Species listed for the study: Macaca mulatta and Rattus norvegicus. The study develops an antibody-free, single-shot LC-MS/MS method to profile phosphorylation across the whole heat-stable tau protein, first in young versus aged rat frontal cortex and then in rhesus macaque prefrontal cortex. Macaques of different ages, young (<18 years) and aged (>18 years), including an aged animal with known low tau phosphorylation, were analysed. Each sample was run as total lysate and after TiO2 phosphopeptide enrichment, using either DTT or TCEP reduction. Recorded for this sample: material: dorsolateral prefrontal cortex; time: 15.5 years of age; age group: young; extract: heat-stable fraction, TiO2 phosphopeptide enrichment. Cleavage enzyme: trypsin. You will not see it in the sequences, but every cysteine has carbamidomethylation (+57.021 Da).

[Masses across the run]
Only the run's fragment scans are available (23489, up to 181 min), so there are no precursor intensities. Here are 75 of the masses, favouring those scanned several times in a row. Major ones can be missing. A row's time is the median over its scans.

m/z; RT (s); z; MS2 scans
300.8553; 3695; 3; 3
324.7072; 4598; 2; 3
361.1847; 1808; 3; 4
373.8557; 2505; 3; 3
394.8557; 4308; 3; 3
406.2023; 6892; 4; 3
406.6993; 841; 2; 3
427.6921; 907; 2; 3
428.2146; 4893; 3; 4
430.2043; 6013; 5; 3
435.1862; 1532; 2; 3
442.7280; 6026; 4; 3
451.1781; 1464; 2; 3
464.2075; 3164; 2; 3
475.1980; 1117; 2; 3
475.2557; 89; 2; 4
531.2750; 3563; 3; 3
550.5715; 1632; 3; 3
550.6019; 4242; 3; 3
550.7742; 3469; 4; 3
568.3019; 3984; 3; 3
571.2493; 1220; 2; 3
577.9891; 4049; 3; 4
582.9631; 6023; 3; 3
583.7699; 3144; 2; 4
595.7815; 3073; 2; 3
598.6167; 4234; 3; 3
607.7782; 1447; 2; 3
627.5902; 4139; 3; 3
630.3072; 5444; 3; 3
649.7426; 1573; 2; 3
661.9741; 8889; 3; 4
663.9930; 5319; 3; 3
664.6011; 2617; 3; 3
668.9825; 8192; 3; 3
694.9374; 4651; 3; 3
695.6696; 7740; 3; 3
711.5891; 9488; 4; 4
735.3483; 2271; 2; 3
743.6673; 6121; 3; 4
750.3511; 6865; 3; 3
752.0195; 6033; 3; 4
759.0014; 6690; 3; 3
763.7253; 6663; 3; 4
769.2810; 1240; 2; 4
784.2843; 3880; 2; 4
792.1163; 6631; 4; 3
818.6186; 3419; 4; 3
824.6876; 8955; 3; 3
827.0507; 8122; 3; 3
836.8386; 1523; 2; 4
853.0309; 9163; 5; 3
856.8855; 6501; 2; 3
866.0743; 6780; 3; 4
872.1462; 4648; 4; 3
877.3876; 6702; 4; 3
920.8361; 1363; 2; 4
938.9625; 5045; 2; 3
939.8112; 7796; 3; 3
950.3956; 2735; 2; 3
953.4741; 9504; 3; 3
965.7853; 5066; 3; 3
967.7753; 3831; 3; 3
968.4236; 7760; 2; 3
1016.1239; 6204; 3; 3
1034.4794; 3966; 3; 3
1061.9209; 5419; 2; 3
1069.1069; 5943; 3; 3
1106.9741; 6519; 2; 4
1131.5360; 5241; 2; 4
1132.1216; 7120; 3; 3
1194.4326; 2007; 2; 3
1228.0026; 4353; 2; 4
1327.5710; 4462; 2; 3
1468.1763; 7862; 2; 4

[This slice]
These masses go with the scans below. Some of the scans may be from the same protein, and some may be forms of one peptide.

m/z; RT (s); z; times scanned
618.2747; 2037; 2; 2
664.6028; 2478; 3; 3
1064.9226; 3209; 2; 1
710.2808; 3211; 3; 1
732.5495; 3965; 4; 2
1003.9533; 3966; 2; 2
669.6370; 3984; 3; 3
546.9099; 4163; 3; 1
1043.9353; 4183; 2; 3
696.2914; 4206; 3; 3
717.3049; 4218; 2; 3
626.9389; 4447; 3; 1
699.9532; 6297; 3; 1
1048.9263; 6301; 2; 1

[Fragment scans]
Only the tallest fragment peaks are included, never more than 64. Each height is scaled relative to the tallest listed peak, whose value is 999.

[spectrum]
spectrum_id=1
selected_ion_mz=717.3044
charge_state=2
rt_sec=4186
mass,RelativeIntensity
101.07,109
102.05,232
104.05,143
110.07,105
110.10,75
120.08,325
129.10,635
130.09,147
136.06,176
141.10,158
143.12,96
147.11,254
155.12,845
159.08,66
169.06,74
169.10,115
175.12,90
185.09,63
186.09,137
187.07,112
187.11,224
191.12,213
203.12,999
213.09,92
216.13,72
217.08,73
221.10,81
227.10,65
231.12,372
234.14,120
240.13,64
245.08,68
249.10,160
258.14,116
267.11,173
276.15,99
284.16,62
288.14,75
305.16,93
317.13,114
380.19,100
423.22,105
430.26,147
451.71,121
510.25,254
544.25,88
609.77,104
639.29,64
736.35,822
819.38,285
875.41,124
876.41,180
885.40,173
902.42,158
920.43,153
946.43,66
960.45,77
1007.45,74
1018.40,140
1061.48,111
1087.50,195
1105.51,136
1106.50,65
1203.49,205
First choice: VMGQTT[Phospho]PESFEK (95%)
From: A kinase-anchoring proteins AKAP-5 and AKAP-12 calmodulin (CaM)-binding domain-containing protein (EGK_15252, G7MQ44)
Interpreted peaks: {"immonium Q": 101.07, "immonium E": 102.05, "immonium M": 104.05, "immonium F": 120.08, "y1-H2O": 129.10, "y1-NH3": 130.09, "y1": 147.11, "int GQ": 186.09, "a2": 203.12, "int ES": 217.08, "int PE": 227.10, "b2": 231.12, "y2-H2O": 258.14, "y2": 276.15, "b3": 288.14, "int MGQ": 317.13, "y3": 423.22, "y4": 510.25, "y5": 639.29, "y6": 736.35, "y7-H3PO4": 819.38, "y8-H3PO4": 920.43, "y8": 1018.40, "y10-H3PO4": 1105.51, "y10": 1203.49}

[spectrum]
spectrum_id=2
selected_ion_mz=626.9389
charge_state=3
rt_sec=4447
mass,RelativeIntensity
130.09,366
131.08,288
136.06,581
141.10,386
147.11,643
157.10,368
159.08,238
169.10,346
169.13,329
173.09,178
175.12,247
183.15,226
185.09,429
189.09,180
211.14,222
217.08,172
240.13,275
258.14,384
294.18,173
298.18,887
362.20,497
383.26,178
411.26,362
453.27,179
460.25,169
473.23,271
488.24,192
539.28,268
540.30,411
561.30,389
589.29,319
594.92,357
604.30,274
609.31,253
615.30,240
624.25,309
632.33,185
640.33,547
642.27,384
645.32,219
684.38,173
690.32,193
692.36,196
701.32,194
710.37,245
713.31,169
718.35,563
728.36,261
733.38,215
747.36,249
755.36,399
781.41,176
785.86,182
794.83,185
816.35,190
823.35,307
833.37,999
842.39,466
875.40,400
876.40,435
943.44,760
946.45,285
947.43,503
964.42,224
First choice: SAES[Phospho]PTSPVTSDTGSTFK (50%); SAESPTS[Phospho]PVTSDTGSTFK (35%); SAESPT[Phospho]SPVTSDTGSTFK (10%)
These differ only in where the modification sits.
From: A kinase-anchoring proteins AKAP-5 and AKAP-12 calmodulin (CaM)-binding domain-containing protein (EGK_15252, G7MQ44)
Interpreted peaks, taking the likeliest candidate: {"y1-NH3": 130.09, "a2": 131.08, "y1": 147.11, "b2": 159.08, "y2": 294.18, "y5": 539.28, "y6": 640.33, "b7-H3PO4": 642.27, "y15-H3PO4 2+": 747.36, "y7": 755.36, "y8": 842.39, "y9": 943.44}
Apparently also in the isolation window: SPLIESTANMDNNQSQK (3+, m/z 626.29): b2 185.09, b3 298.18, y3 362.20, b4 411.26, b5 540.30, y5 604.30, y6 718.35, y7 833.37, y8 964.42

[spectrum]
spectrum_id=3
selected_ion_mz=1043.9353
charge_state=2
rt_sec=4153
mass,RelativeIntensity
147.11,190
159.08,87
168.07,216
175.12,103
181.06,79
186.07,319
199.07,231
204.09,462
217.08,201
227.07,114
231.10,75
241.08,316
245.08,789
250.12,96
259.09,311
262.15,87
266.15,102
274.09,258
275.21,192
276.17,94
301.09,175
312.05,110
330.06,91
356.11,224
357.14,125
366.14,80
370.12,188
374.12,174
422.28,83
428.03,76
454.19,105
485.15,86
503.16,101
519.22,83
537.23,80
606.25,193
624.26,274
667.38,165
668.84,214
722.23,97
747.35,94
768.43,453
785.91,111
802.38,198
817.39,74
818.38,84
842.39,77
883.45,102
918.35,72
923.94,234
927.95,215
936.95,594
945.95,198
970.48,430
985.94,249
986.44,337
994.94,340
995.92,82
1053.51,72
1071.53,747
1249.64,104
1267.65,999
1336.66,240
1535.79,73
First choice: SAES[Phospho]PTS[Phospho]PVTSDTGSTFKK (90%)
From: A kinase-anchoring proteins AKAP-5 and AKAP-12 calmodulin (CaM)-binding domain-containing protein (EGK_15252, G7MQ44)
Interpreted peaks: {"y1": 147.11, "b2": 159.08, "y2": 275.21, "b4-H3PO4": 357.14, "y3": 422.28, "b5-H3PO4": 454.19, "y6": 667.38, "y13-H3PO4 2+": 668.84, "b7-H3PO4": 722.23, "y7": 768.43, "y8": 883.45, "b9-H3PO4": 918.35, "y9": 970.48, "prec-H3PO4 2+": 994.94, "y10-H2O": 1053.51, "y10": 1071.53, "y12-H2O": 1249.64, "y12": 1267.65, "y13-H3PO4": 1336.66}

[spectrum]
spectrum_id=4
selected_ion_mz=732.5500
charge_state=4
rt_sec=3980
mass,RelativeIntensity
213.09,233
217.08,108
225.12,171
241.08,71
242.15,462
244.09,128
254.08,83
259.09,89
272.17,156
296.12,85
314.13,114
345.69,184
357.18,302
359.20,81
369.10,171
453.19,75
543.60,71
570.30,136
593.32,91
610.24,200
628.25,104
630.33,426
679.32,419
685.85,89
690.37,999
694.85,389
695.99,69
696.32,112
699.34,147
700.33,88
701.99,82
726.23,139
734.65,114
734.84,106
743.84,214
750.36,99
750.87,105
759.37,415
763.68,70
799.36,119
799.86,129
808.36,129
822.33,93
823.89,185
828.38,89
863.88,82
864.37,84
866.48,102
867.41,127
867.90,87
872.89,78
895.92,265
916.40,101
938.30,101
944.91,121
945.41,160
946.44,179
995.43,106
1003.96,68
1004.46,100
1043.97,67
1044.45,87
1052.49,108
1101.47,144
First choice: LQDS[Phospho]SDPDTGSEEEGSS[Phospho]RLSPPHSPR (20%); LQDS[Phospho]SDPDTGSEEEGS[Phospho]SRLSPPHSPR (20%); LQDS[Phospho]SDPDTGSEEEGSSRLS[Phospho]PPHSPR (15%); LQDSS[Phospho]DPDTGSEEEGSS[Phospho]RLSPPHSPR (15%)
These differ only in where the modification sits.
From: Rho guanine nucleotide exchange factor 2 (ARHGEF2, F7BYT9), if the peptide is right
Interpreted peaks, taking the likeliest candidate: {"int DP": 213.09, "int DT": 217.08, "b2-NH3": 225.12, "int EE-H2O": 241.08, "b2": 242.15, "int QD": 244.09, "int EE": 259.09, "y2": 272.17, "int PDT-H2O": 296.12, "int PDT": 314.13, "y6 2+": 345.69, "b3": 357.18, "y3": 359.20, "y5": 593.32, "b6-H3PO4": 628.25, "y12-H3PO4 2+": 630.33, "y12 2+": 679.32, "y6": 690.37, "y13-H3PO4 2+": 694.85, "b6": 726.23, "y20 3+": 734.65, "y13-H2O 2+": 734.84, "y13 2+": 743.84, "y14-H2O 2+": 799.36, "y14-H2O 2+ M+1": 799.86, "y14 2+": 808.36, "y15-H3PO4 2+": 823.89, "y15-H2O 2+": 863.88, "y15-NH3 2+": 864.37, "y16-H3PO4 2+": 867.41, "y15 2+": 872.89, "y17-H3PO4 2+": 895.92, "y16 2+": 916.40, "y17 2+": 944.91, "y18-H3PO4 2+": 946.44, "y18 2+": 995.43, "y19-H3PO4 2+": 1003.96, "y19-H3PO4 2+ M+1": 1004.46, "y20-H3PO4 2+": 1052.49, "y20 2+": 1101.47}

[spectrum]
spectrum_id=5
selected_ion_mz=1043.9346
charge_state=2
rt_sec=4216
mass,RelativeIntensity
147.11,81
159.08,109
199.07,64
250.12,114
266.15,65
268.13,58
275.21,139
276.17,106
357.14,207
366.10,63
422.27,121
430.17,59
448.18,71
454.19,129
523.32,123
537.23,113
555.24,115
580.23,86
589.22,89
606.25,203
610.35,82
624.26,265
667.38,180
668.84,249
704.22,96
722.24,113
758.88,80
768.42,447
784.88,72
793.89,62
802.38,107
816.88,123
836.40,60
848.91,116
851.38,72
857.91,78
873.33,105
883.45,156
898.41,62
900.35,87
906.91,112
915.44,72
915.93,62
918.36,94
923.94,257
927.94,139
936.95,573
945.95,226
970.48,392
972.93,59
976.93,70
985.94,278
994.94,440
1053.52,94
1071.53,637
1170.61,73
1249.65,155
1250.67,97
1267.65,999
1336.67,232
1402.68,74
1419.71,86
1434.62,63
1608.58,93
The same precursor as scan 3. The peaks in common include that scan's y2, y3, y6, y7, y8, y9, y10 and y12.
First choice: SAES[Phospho]PTS[Phospho]PVTSDTGSTFKK (99%)
From: A kinase-anchoring proteins AKAP-5 and AKAP-12 calmodulin (CaM)-binding domain-containing protein (EGK_15252, G7MQ44)
Interpreted peaks: {"y1": 147.11, "b2": 159.08, "y2": 275.21, "int FK": 276.17, "b4-H3PO4": 357.14, "int S[Phospho]PT": 366.10, "y3": 422.27, "b5-H3PO4": 454.19, "y4": 523.32, "b6-H3PO4": 555.24, "y5": 610.35, "y6": 667.38, "y13-H3PO4 2+": 668.84, "b7-H3PO4": 722.24, "y7": 768.42, "y15 2+": 816.88, "y16-H3PO4 2+": 851.38, "y8": 883.45, "b9-H3PO4": 918.36, "y9": 970.48, "prec-H3PO4 2+": 994.94, "y10-H2O": 1053.52, "y10": 1071.53, "y12-H2O": 1249.65, "y12": 1267.65, "y13-H3PO4": 1336.67}

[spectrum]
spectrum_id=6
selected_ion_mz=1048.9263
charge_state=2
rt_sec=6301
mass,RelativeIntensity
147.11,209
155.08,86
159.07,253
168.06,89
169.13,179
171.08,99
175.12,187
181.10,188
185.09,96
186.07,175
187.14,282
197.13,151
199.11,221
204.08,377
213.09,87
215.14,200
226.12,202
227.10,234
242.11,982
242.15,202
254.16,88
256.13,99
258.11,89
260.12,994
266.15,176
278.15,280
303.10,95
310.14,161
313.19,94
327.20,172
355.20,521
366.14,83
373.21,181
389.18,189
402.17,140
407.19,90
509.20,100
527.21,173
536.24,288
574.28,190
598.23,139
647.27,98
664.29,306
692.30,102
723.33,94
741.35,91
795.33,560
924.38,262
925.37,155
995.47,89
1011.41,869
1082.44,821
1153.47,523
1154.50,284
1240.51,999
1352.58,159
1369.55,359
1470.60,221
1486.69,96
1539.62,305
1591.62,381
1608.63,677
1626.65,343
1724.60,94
First choice: SATLSS[Phospho]TESAASEMQEEMK (55%); SATLS[Phospho]STESAASEMQEEMK (45%)
These differ only in where the modification sits.
From: A kinase-anchoring proteins AKAP-5 and AKAP-12 calmodulin (CaM)-binding domain-containing protein (EGK_15252, G7MQ44)
Interpreted peaks, taking the likeliest candidate: {"y1": 147.11, "b2": 159.07, "int TL-CO": 187.14, "int TL-H2O": 197.13, "int TL": 215.14, "b3-H2O": 242.11, "int QE": 258.11, "b3": 260.12, "y2": 278.15, "b4-H2O": 355.20, "b4": 373.21, "y3-H2O": 389.18, "y3": 407.19, "y4": 536.24, "y5-NH3": 647.27, "y5": 664.29, "y6": 795.33, "y7": 924.38, "y8": 1011.41, "y9": 1082.44, "y10": 1153.47, "y11": 1240.51, "y12": 1369.55, "y13": 1470.60, "y14-H3PO4": 1539.62, "y15-H3PO4": 1626.65, "y15": 1724.60}

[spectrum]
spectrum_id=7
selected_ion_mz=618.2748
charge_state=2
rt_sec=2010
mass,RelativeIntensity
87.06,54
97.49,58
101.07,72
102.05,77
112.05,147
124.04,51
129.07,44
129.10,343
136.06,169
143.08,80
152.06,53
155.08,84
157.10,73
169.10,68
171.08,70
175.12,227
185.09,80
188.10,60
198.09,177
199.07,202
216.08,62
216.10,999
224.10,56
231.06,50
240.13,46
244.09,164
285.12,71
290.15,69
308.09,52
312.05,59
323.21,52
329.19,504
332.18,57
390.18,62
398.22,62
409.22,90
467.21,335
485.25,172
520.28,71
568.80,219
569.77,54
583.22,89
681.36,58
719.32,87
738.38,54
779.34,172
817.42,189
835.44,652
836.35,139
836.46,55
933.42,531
First choice: NTSPGPVSS[Phospho]PGR (95%); NTSPGPVS[Phospho]SPGR (5%)
These differ only in where the modification sits.
From: Proline rich 36 (PRR36, F7AVI8)
Interpreted peaks, taking the likeliest candidate: {"a1": 87.06, "int PG": 155.08, "int SP-CO": 157.10, "y1": 175.12, "int SP": 185.09, "a2": 188.10, "b2-H2O": 198.09, "b2-NH3": 199.07, "b2": 216.10, "b3-H2O": 285.12, "y3": 329.19, "y7 2+": 390.18, "y4-H3PO4": 398.22, "y9 2+": 467.21, "y5-H3PO4": 485.25, "y5": 583.22, "y7-H3PO4": 681.36, "y8-H3PO4": 738.38, "y7": 779.34, "y9-H3PO4": 835.44, "y9": 933.42}

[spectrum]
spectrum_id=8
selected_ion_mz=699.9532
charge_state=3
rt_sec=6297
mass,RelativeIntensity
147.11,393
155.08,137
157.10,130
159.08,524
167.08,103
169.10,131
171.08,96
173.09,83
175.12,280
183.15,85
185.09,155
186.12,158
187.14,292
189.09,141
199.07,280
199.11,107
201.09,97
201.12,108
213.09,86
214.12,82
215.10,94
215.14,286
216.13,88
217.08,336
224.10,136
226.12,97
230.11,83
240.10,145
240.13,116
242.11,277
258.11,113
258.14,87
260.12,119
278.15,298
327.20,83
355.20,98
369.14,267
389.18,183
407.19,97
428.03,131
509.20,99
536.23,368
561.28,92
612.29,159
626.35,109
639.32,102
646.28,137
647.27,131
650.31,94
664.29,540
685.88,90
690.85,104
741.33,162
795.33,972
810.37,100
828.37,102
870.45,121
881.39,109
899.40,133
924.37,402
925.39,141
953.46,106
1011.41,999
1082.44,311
First choice: SATLSS[Phospho]TESAASEMQEEMK via the M+1 peak (35%); SATLS[Phospho]STESAASEMQEEMK via the M+1 peak (30%); SATLSST[Phospho]ESAASEMQEEMK via the M+1 peak (20%); SATLSSTES[Phospho]AASEMQEEMK via the M+1 peak (5%)
These differ only in where the modification sits.
From: A kinase-anchoring proteins AKAP-5 and AKAP-12 calmodulin (CaM)-binding domain-containing protein (EGK_15252, G7MQ44)
Interpreted peaks, taking the likeliest candidate: {"y1": 147.11, "int AT-H2O": 155.08, "b2": 159.08, "int AT": 173.09, "int TL-CO": 187.14, "int ES-CO": 189.09, "int ES-H2O": 199.07, "int LS": 201.12, "int TL": 215.14, "int ES": 217.08, "int SAA": 230.11, "int QE-H2O": 240.10, "b3-H2O": 242.11, "int QE": 258.11, "b3": 260.12, "y2": 278.15, "b4-H2O": 355.20, "y3-H2O": 389.18, "y3": 407.19, "y4": 536.23, "y5-H2O": 646.28, "y5-NH3": 647.27, "y5": 664.29, "y6": 795.33, "y7": 924.37, "y8": 1011.41, "y9": 1082.44}

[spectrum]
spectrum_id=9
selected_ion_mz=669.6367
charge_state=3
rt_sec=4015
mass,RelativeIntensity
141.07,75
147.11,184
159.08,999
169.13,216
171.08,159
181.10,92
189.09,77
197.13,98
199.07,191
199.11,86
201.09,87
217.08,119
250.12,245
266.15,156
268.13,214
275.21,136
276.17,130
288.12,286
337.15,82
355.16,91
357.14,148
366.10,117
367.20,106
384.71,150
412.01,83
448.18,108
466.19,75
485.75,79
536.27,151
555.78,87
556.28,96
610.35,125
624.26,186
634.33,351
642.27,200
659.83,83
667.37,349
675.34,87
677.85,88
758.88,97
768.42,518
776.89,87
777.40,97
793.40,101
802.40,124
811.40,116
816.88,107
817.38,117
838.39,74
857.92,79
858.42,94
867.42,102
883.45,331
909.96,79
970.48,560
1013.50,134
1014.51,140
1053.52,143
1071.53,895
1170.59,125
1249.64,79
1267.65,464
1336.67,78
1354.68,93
Against scan 5, the neutral mass is about 79.97 Da lighter. Recurring here: that scan's y2, y5, y6, y7, y8, y9, y10 and y12. Moved by the same mass, divided by the ion's charge: that scan's y15 2+ to 776.89.
First choice: SAES[Phospho]PTSPVTSDTGSTFKK (98%)
From: A kinase-anchoring proteins AKAP-5 and AKAP-12 calmodulin (CaM)-binding domain-containing protein (EGK_15252, G7MQ44)
Interpreted peaks: {"b2-H2O": 141.07, "y1": 147.11, "b2": 159.08, "int PV-CO": 169.13, "int TS-H2O": 171.08, "int PT-H2O": 181.10, "int TS": 189.09, "int PV": 197.13, "int DT-H2O": 199.07, "int PT": 199.11, "int AE": 201.09, "int DT": 217.08, "y2": 275.21, "int FK": 276.17, "b3": 288.12, "b4-H3PO4": 357.14, "int S[Phospho]PT": 366.10, "y7 2+": 384.71, "y9 2+": 485.75, "y10 2+": 536.27, "y5": 610.35, "y12 2+": 634.33, "b7-H3PO4": 642.27, "y6": 667.37, "y13 2+": 677.85, "y7": 768.42, "y15 2+": 776.89, "y15 2+ M+1": 777.40, "y16-H3PO4 2+": 811.40, "b9-H3PO4": 838.39, "y8": 883.45, "y9": 970.48, "y10-H2O": 1053.52, "y10": 1071.53, "y11": 1170.59, "y12-H2O": 1249.64, "y12": 1267.65, "y13-H2O": 1336.67, "y13": 1354.68}

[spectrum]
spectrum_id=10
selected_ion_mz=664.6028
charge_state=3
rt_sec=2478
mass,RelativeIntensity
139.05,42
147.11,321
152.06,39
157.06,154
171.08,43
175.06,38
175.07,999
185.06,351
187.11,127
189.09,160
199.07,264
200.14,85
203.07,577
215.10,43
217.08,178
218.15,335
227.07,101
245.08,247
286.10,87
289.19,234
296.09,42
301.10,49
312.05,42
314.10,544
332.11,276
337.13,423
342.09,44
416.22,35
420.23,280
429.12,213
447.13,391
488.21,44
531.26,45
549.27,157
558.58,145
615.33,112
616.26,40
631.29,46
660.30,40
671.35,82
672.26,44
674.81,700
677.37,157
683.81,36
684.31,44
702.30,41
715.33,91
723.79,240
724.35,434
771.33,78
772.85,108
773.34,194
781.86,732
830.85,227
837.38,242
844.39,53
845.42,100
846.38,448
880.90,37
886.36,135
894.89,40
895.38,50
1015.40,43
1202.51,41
First choice: DSEDVSERDS[Phospho]DKEMAAK (90%); DSEDVS[Phospho]ERDSDKEMAAK (5%)
These differ only in where the modification sits.
From: A kinase-anchoring proteins AKAP-5 and AKAP-12 calmodulin (CaM)-binding domain-containing protein (EGK_15252, G7MQ44)
Interpreted peaks, taking the likeliest candidate: {"y1": 147.11, "a2": 175.07, "b2-H2O": 185.06, "int VS": 187.11, "int SE-CO": 189.09, "int SE-H2O": 199.07, "y2-H2O": 200.14, "b2": 203.07, "int DV": 215.10, "int SE": 217.08, "y2": 218.15, "int ED-H2O": 227.07, "int ED": 245.08, "y3": 289.19, "b3-H2O": 314.10, "b3": 332.11, "y4": 420.23, "b4-H2O": 429.12, "b4": 447.13, "int SERD": 488.21, "y5-H2O": 531.26, "y5": 549.27, "y11-H3PO4 2+": 631.29, "y12-H3PO4 2+": 674.81, "y6": 677.37, "y12 2+": 723.79, "y13-H3PO4 2+": 724.35, "y13 2+": 773.34, "y14-H3PO4 2+": 781.86, "y14 2+": 830.85, "y15-H3PO4 2+": 846.38, "y15-H2O 2+": 886.36, "b9-H2O": 1015.40}

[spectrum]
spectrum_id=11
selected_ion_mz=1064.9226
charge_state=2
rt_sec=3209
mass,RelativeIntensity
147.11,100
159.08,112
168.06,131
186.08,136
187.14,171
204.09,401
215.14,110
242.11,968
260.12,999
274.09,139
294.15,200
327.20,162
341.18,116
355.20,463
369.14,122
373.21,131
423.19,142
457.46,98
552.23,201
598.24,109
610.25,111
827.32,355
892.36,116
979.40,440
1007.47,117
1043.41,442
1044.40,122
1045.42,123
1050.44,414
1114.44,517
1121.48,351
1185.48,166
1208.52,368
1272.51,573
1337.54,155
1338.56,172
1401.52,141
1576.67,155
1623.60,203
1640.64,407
First choice: SATLS[Phospho]STESAASEM[Oxidation]QEEM[Oxidation]K (45%); SATLSS[Phospho]TESAASEM[Oxidation]QEEM[Oxidation]K (40%); SATLSST[Phospho]ESAASEM[Oxidation]QEEM[Oxidation]K (10%)
These differ only in where the modification sits.
From: A kinase-anchoring proteins AKAP-5 and AKAP-12 calmodulin (CaM)-binding domain-containing protein (EGK_15252, G7MQ44)
Interpreted peaks, taking the likeliest candidate: {"y1": 147.11, "b2": 159.08, "int TL-CO": 187.14, "int TL": 215.14, "b3-H2O": 242.11, "b3": 260.12, "y2": 294.15, "b4-H2O": 355.20, "b4": 373.21, "y3": 423.19, "y4": 552.23, "y6": 827.32, "y8-CH4SO": 979.40, "y8": 1043.41, "y9-CH4SO": 1050.44, "y9": 1114.44, "y10-CH4SO": 1121.48, "y10": 1185.48, "y11": 1272.51, "y12": 1401.52}

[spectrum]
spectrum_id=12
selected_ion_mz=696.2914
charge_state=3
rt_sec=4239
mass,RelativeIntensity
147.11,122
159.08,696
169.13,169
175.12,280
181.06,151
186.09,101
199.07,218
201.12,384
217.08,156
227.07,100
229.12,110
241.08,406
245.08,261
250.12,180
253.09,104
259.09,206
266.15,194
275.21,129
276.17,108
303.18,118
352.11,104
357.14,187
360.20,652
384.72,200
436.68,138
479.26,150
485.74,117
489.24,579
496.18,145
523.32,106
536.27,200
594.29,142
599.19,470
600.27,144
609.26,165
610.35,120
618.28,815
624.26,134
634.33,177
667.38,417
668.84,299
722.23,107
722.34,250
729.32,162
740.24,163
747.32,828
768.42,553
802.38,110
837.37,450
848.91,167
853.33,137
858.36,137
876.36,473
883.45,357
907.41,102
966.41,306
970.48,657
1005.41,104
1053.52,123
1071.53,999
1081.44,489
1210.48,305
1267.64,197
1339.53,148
The same neutral mass as scan 5, in a different charge state and at about the same time. Shared peaks include that scan's y4, y5, y6, y7, y8, y9, y10 and y12.
First choice: SAES[Phospho]PTS[Phospho]PVTSDTGSTFKK (95%)
From: A kinase-anchoring proteins AKAP-5 and AKAP-12 calmodulin (CaM)-binding domain-containing protein (EGK_15252, G7MQ44)
Interpreted peaks: {"y1": 147.11, "b2": 159.08, "y2": 275.21, "b4-H3PO4": 357.14, "y7 2+": 384.72, "y9 2+": 485.74, "y4": 523.32, "y10 2+": 536.27, "y5": 610.35, "y12 2+": 634.33, "y6": 667.38, "y13-H3PO4 2+": 668.84, "b7-H3PO4": 722.23, "y7": 768.42, "y8": 883.45, "y9": 970.48, "y10-H2O": 1053.52, "y10": 1071.53, "y12": 1267.64}
Apparently also in the isolation window: DLIHDQDEDEEEEEGQR (3+, m/z 695.95): y1 175.12, b2 229.12, y2 303.18, y3 360.20, b4 479.26, y4 489.24, b5 594.29, y5 618.28, b6 722.34, y6 747.32, b7 837.37, y7 876.36, b8 966.41, y8 1005.41, b9 1081.44, b10 1210.48, b11 1339.53

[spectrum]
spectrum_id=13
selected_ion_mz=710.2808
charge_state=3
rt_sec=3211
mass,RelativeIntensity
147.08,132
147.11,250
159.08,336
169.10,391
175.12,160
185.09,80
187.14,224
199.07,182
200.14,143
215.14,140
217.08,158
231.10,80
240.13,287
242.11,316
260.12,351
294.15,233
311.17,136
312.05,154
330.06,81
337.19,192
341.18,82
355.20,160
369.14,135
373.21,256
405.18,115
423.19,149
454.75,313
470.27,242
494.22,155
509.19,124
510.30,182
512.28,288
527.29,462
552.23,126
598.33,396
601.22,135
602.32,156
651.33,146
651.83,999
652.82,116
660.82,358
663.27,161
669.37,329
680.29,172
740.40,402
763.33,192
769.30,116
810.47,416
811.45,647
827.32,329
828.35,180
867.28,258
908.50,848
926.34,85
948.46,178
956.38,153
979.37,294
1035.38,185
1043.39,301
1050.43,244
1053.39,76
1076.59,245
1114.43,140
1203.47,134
First choice: SATLSS[Phospho]TESAASEM[Oxidation]QEEM[Oxidation]K (30%); SATLSST[Phospho]ESAASEM[Oxidation]QEEM[Oxidation]K (30%); SATLSSTES[Phospho]AASEM[Oxidation]QEEM[Oxidation]K (25%); SATLS[Phospho]STESAASEM[Oxidation]QEEM[Oxidation]K (10%)
These differ only in where the modification sits.
From: A kinase-anchoring proteins AKAP-5 and AKAP-12 calmodulin (CaM)-binding domain-containing protein (EGK_15252, G7MQ44)
Interpreted peaks, taking the likeliest candidate: {"y1": 147.11, "b2": 159.08, "b3-H2O": 242.11, "b3": 260.12, "y2": 294.15, "b4-H2O": 355.20, "b4": 373.21, "y3-H2O": 405.18, "y3": 423.19, "y4": 552.23, "y5-NH3": 663.27, "y5": 680.29, "y6-CH4SO": 763.33, "y6": 827.32, "b9-H2O": 926.34, "y7": 956.38, "y8": 1043.39, "y9-CH4SO": 1050.43, "y9": 1114.43}

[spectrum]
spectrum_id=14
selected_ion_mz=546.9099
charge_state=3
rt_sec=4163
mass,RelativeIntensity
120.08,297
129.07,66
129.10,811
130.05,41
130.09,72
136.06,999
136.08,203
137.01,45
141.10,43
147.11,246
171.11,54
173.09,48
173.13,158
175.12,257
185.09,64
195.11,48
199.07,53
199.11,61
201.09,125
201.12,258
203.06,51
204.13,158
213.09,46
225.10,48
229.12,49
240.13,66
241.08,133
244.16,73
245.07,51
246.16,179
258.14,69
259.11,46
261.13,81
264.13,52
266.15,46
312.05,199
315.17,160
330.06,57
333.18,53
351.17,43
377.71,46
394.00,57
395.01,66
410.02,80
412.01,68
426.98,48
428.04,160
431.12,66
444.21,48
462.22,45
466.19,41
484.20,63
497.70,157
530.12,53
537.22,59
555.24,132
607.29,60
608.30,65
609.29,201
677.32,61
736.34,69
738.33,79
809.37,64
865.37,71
First choice: EKEDAQEAEFQ[Deamidated]EGK (99%)
From: A kinase-anchoring proteins AKAP-5 and AKAP-12 calmodulin (CaM)-binding domain-containing protein (EGK_15252, G7MQ44)
Interpreted peaks: {"immonium F": 120.08, "y1-H2O": 129.10, "y1-NH3": 130.09, "y1": 147.11, "b3-H2O 2+": 185.09, "y2": 204.13, "b2-H2O": 240.13, "b2": 258.14, "y3-H2O": 315.17, "y3": 333.18, "y4-H2O": 444.21, "y4": 462.22, "b4-H2O": 484.20, "b5-H2O": 555.24, "y5": 609.29, "y6": 738.33, "y7": 809.37}

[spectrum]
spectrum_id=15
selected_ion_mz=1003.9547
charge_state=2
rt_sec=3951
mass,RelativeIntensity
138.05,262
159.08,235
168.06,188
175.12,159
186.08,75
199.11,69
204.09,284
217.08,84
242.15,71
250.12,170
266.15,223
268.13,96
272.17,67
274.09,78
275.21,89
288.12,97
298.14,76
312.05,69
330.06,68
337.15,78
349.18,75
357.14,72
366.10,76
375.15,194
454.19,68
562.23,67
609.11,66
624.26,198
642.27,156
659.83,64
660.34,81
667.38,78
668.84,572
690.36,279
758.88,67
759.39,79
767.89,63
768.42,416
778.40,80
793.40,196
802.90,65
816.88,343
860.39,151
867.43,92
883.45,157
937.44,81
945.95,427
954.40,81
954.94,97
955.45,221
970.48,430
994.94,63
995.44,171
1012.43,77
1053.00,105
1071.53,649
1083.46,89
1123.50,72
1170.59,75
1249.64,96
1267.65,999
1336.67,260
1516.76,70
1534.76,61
The same neutral mass as scan 9, in a different charge state. A modification may sit on another residue here, which would move the fragments between the two sites. Recurring here: that scan's y2, y6, y7, y8, y9, y10, y11 and y12.
First choice: SAESPTS[Phospho]PVTSDTGSTFKK (99%)
From: A kinase-anchoring proteins AKAP-5 and AKAP-12 calmodulin (CaM)-binding domain-containing protein (EGK_15252, G7MQ44)
Interpreted peaks: {"b2": 159.08, "int PT": 199.11, "int ES": 217.08, "y2": 275.21, "b3": 288.12, "b4-H2O": 357.14, "int PTS[Phospho]": 366.10, "b4": 375.15, "b5-H2O": 454.19, "int PTS[Phospho]PV": 562.23, "b7-H3PO4": 642.27, "y6": 667.38, "y13-H3PO4 2+": 668.84, "y15-H3PO4 2+": 767.89, "y7": 768.42, "y15 2+": 816.88, "y16 2+": 860.39, "y8": 883.45, "y9": 970.48, "prec-H2O 2+": 994.94, "prec-NH3 2+": 995.44, "y10": 1071.53, "y11": 1170.59, "y12-H2O": 1249.64, "y12": 1267.65, "y13-H3PO4": 1336.67, "y15-H3PO4": 1534.76}

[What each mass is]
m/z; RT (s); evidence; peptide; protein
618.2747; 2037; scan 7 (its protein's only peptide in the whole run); NTSPGPVSS[Phospho]PGR (site uncertain); PRR36 (rests on one peptide)
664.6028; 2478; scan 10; DSEDVSERDS[Phospho]DKEMAAK (site uncertain); A kinase-anchoring proteins AKAP-5 and AKAP-12 calmodulin (CaM)-binding domain-containing protein (G7MQ44)
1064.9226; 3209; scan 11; SATLS[Phospho]STESAASEM[Oxidation]QEEM[Oxidation]K (site uncertain); A kinase-anchoring proteins AKAP-5 and AKAP-12 calmodulin (CaM)-binding domain-containing protein (G7MQ44)
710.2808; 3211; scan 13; SATLSS[Phospho]TESAASEM[Oxidation]QEEM[Oxidation]K (site uncertain); A kinase-anchoring proteins AKAP-5 and AKAP-12 calmodulin (CaM)-binding domain-containing protein (G7MQ44)
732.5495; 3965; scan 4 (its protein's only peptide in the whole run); LQDS[Phospho]SDPDTGSEEEGSS[Phospho]RLSPPHSPR (only a guess); ARHGEF2, if the peptide is right (rests on one peptide)
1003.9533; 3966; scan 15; SAESPTS[Phospho]PVTSDTGSTFKK; A kinase-anchoring proteins AKAP-5 and AKAP-12 calmodulin (CaM)-binding domain-containing protein (G7MQ44)
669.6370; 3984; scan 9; SAES[Phospho]PTSPVTSDTGSTFKK; A kinase-anchoring proteins AKAP-5 and AKAP-12 calmodulin (CaM)-binding domain-containing protein (G7MQ44)
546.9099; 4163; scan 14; EKEDAQEAEFQ[Deamidated]EGK; A kinase-anchoring proteins AKAP-5 and AKAP-12 calmodulin (CaM)-binding domain-containing protein (G7MQ44)
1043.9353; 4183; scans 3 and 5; SAES[Phospho]PTS[Phospho]PVTSDTGSTFKK; A kinase-anchoring proteins AKAP-5 and AKAP-12 calmodulin (CaM)-binding domain-containing protein (G7MQ44)
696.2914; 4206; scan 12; SAES[Phospho]PTS[Phospho]PVTSDTGSTFKK; A kinase-anchoring proteins AKAP-5 and AKAP-12 calmodulin (CaM)-binding domain-containing protein (G7MQ44)
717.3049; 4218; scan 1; VMGQTT[Phospho]PESFEK; A kinase-anchoring proteins AKAP-5 and AKAP-12 calmodulin (CaM)-binding domain-containing protein (G7MQ44)
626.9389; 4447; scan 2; SAES[Phospho]PTSPVTSDTGSTFK (site uncertain); A kinase-anchoring proteins AKAP-5 and AKAP-12 calmodulin (CaM)-binding domain-containing protein (G7MQ44)
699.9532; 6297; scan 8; SATLSS[Phospho]TESAASEMQEEMK via the M+1 peak (site uncertain); A kinase-anchoring proteins AKAP-5 and AKAP-12 calmodulin (CaM)-binding domain-containing protein (G7MQ44)
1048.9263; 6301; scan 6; SATLSS[Phospho]TESAASEMQEEMK (site uncertain); A kinase-anchoring proteins AKAP-5 and AKAP-12 calmodulin (CaM)-binding domain-containing protein (G7MQ44)

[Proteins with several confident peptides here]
- Scans 1, 2, 3, 5, 6, 8, 9, 10, 11, 12, 13, 14 and 15: 6 peptides of A kinase-anchoring proteins AKAP-5 and AKAP-12 calmodulin (CaM)-binding domain-containing protein (EGK_15252, G7MQ44). These scans cover residues 57-73, 227-245, 586-604, 1057-1068 and 1684-1697 of its 1729 residues.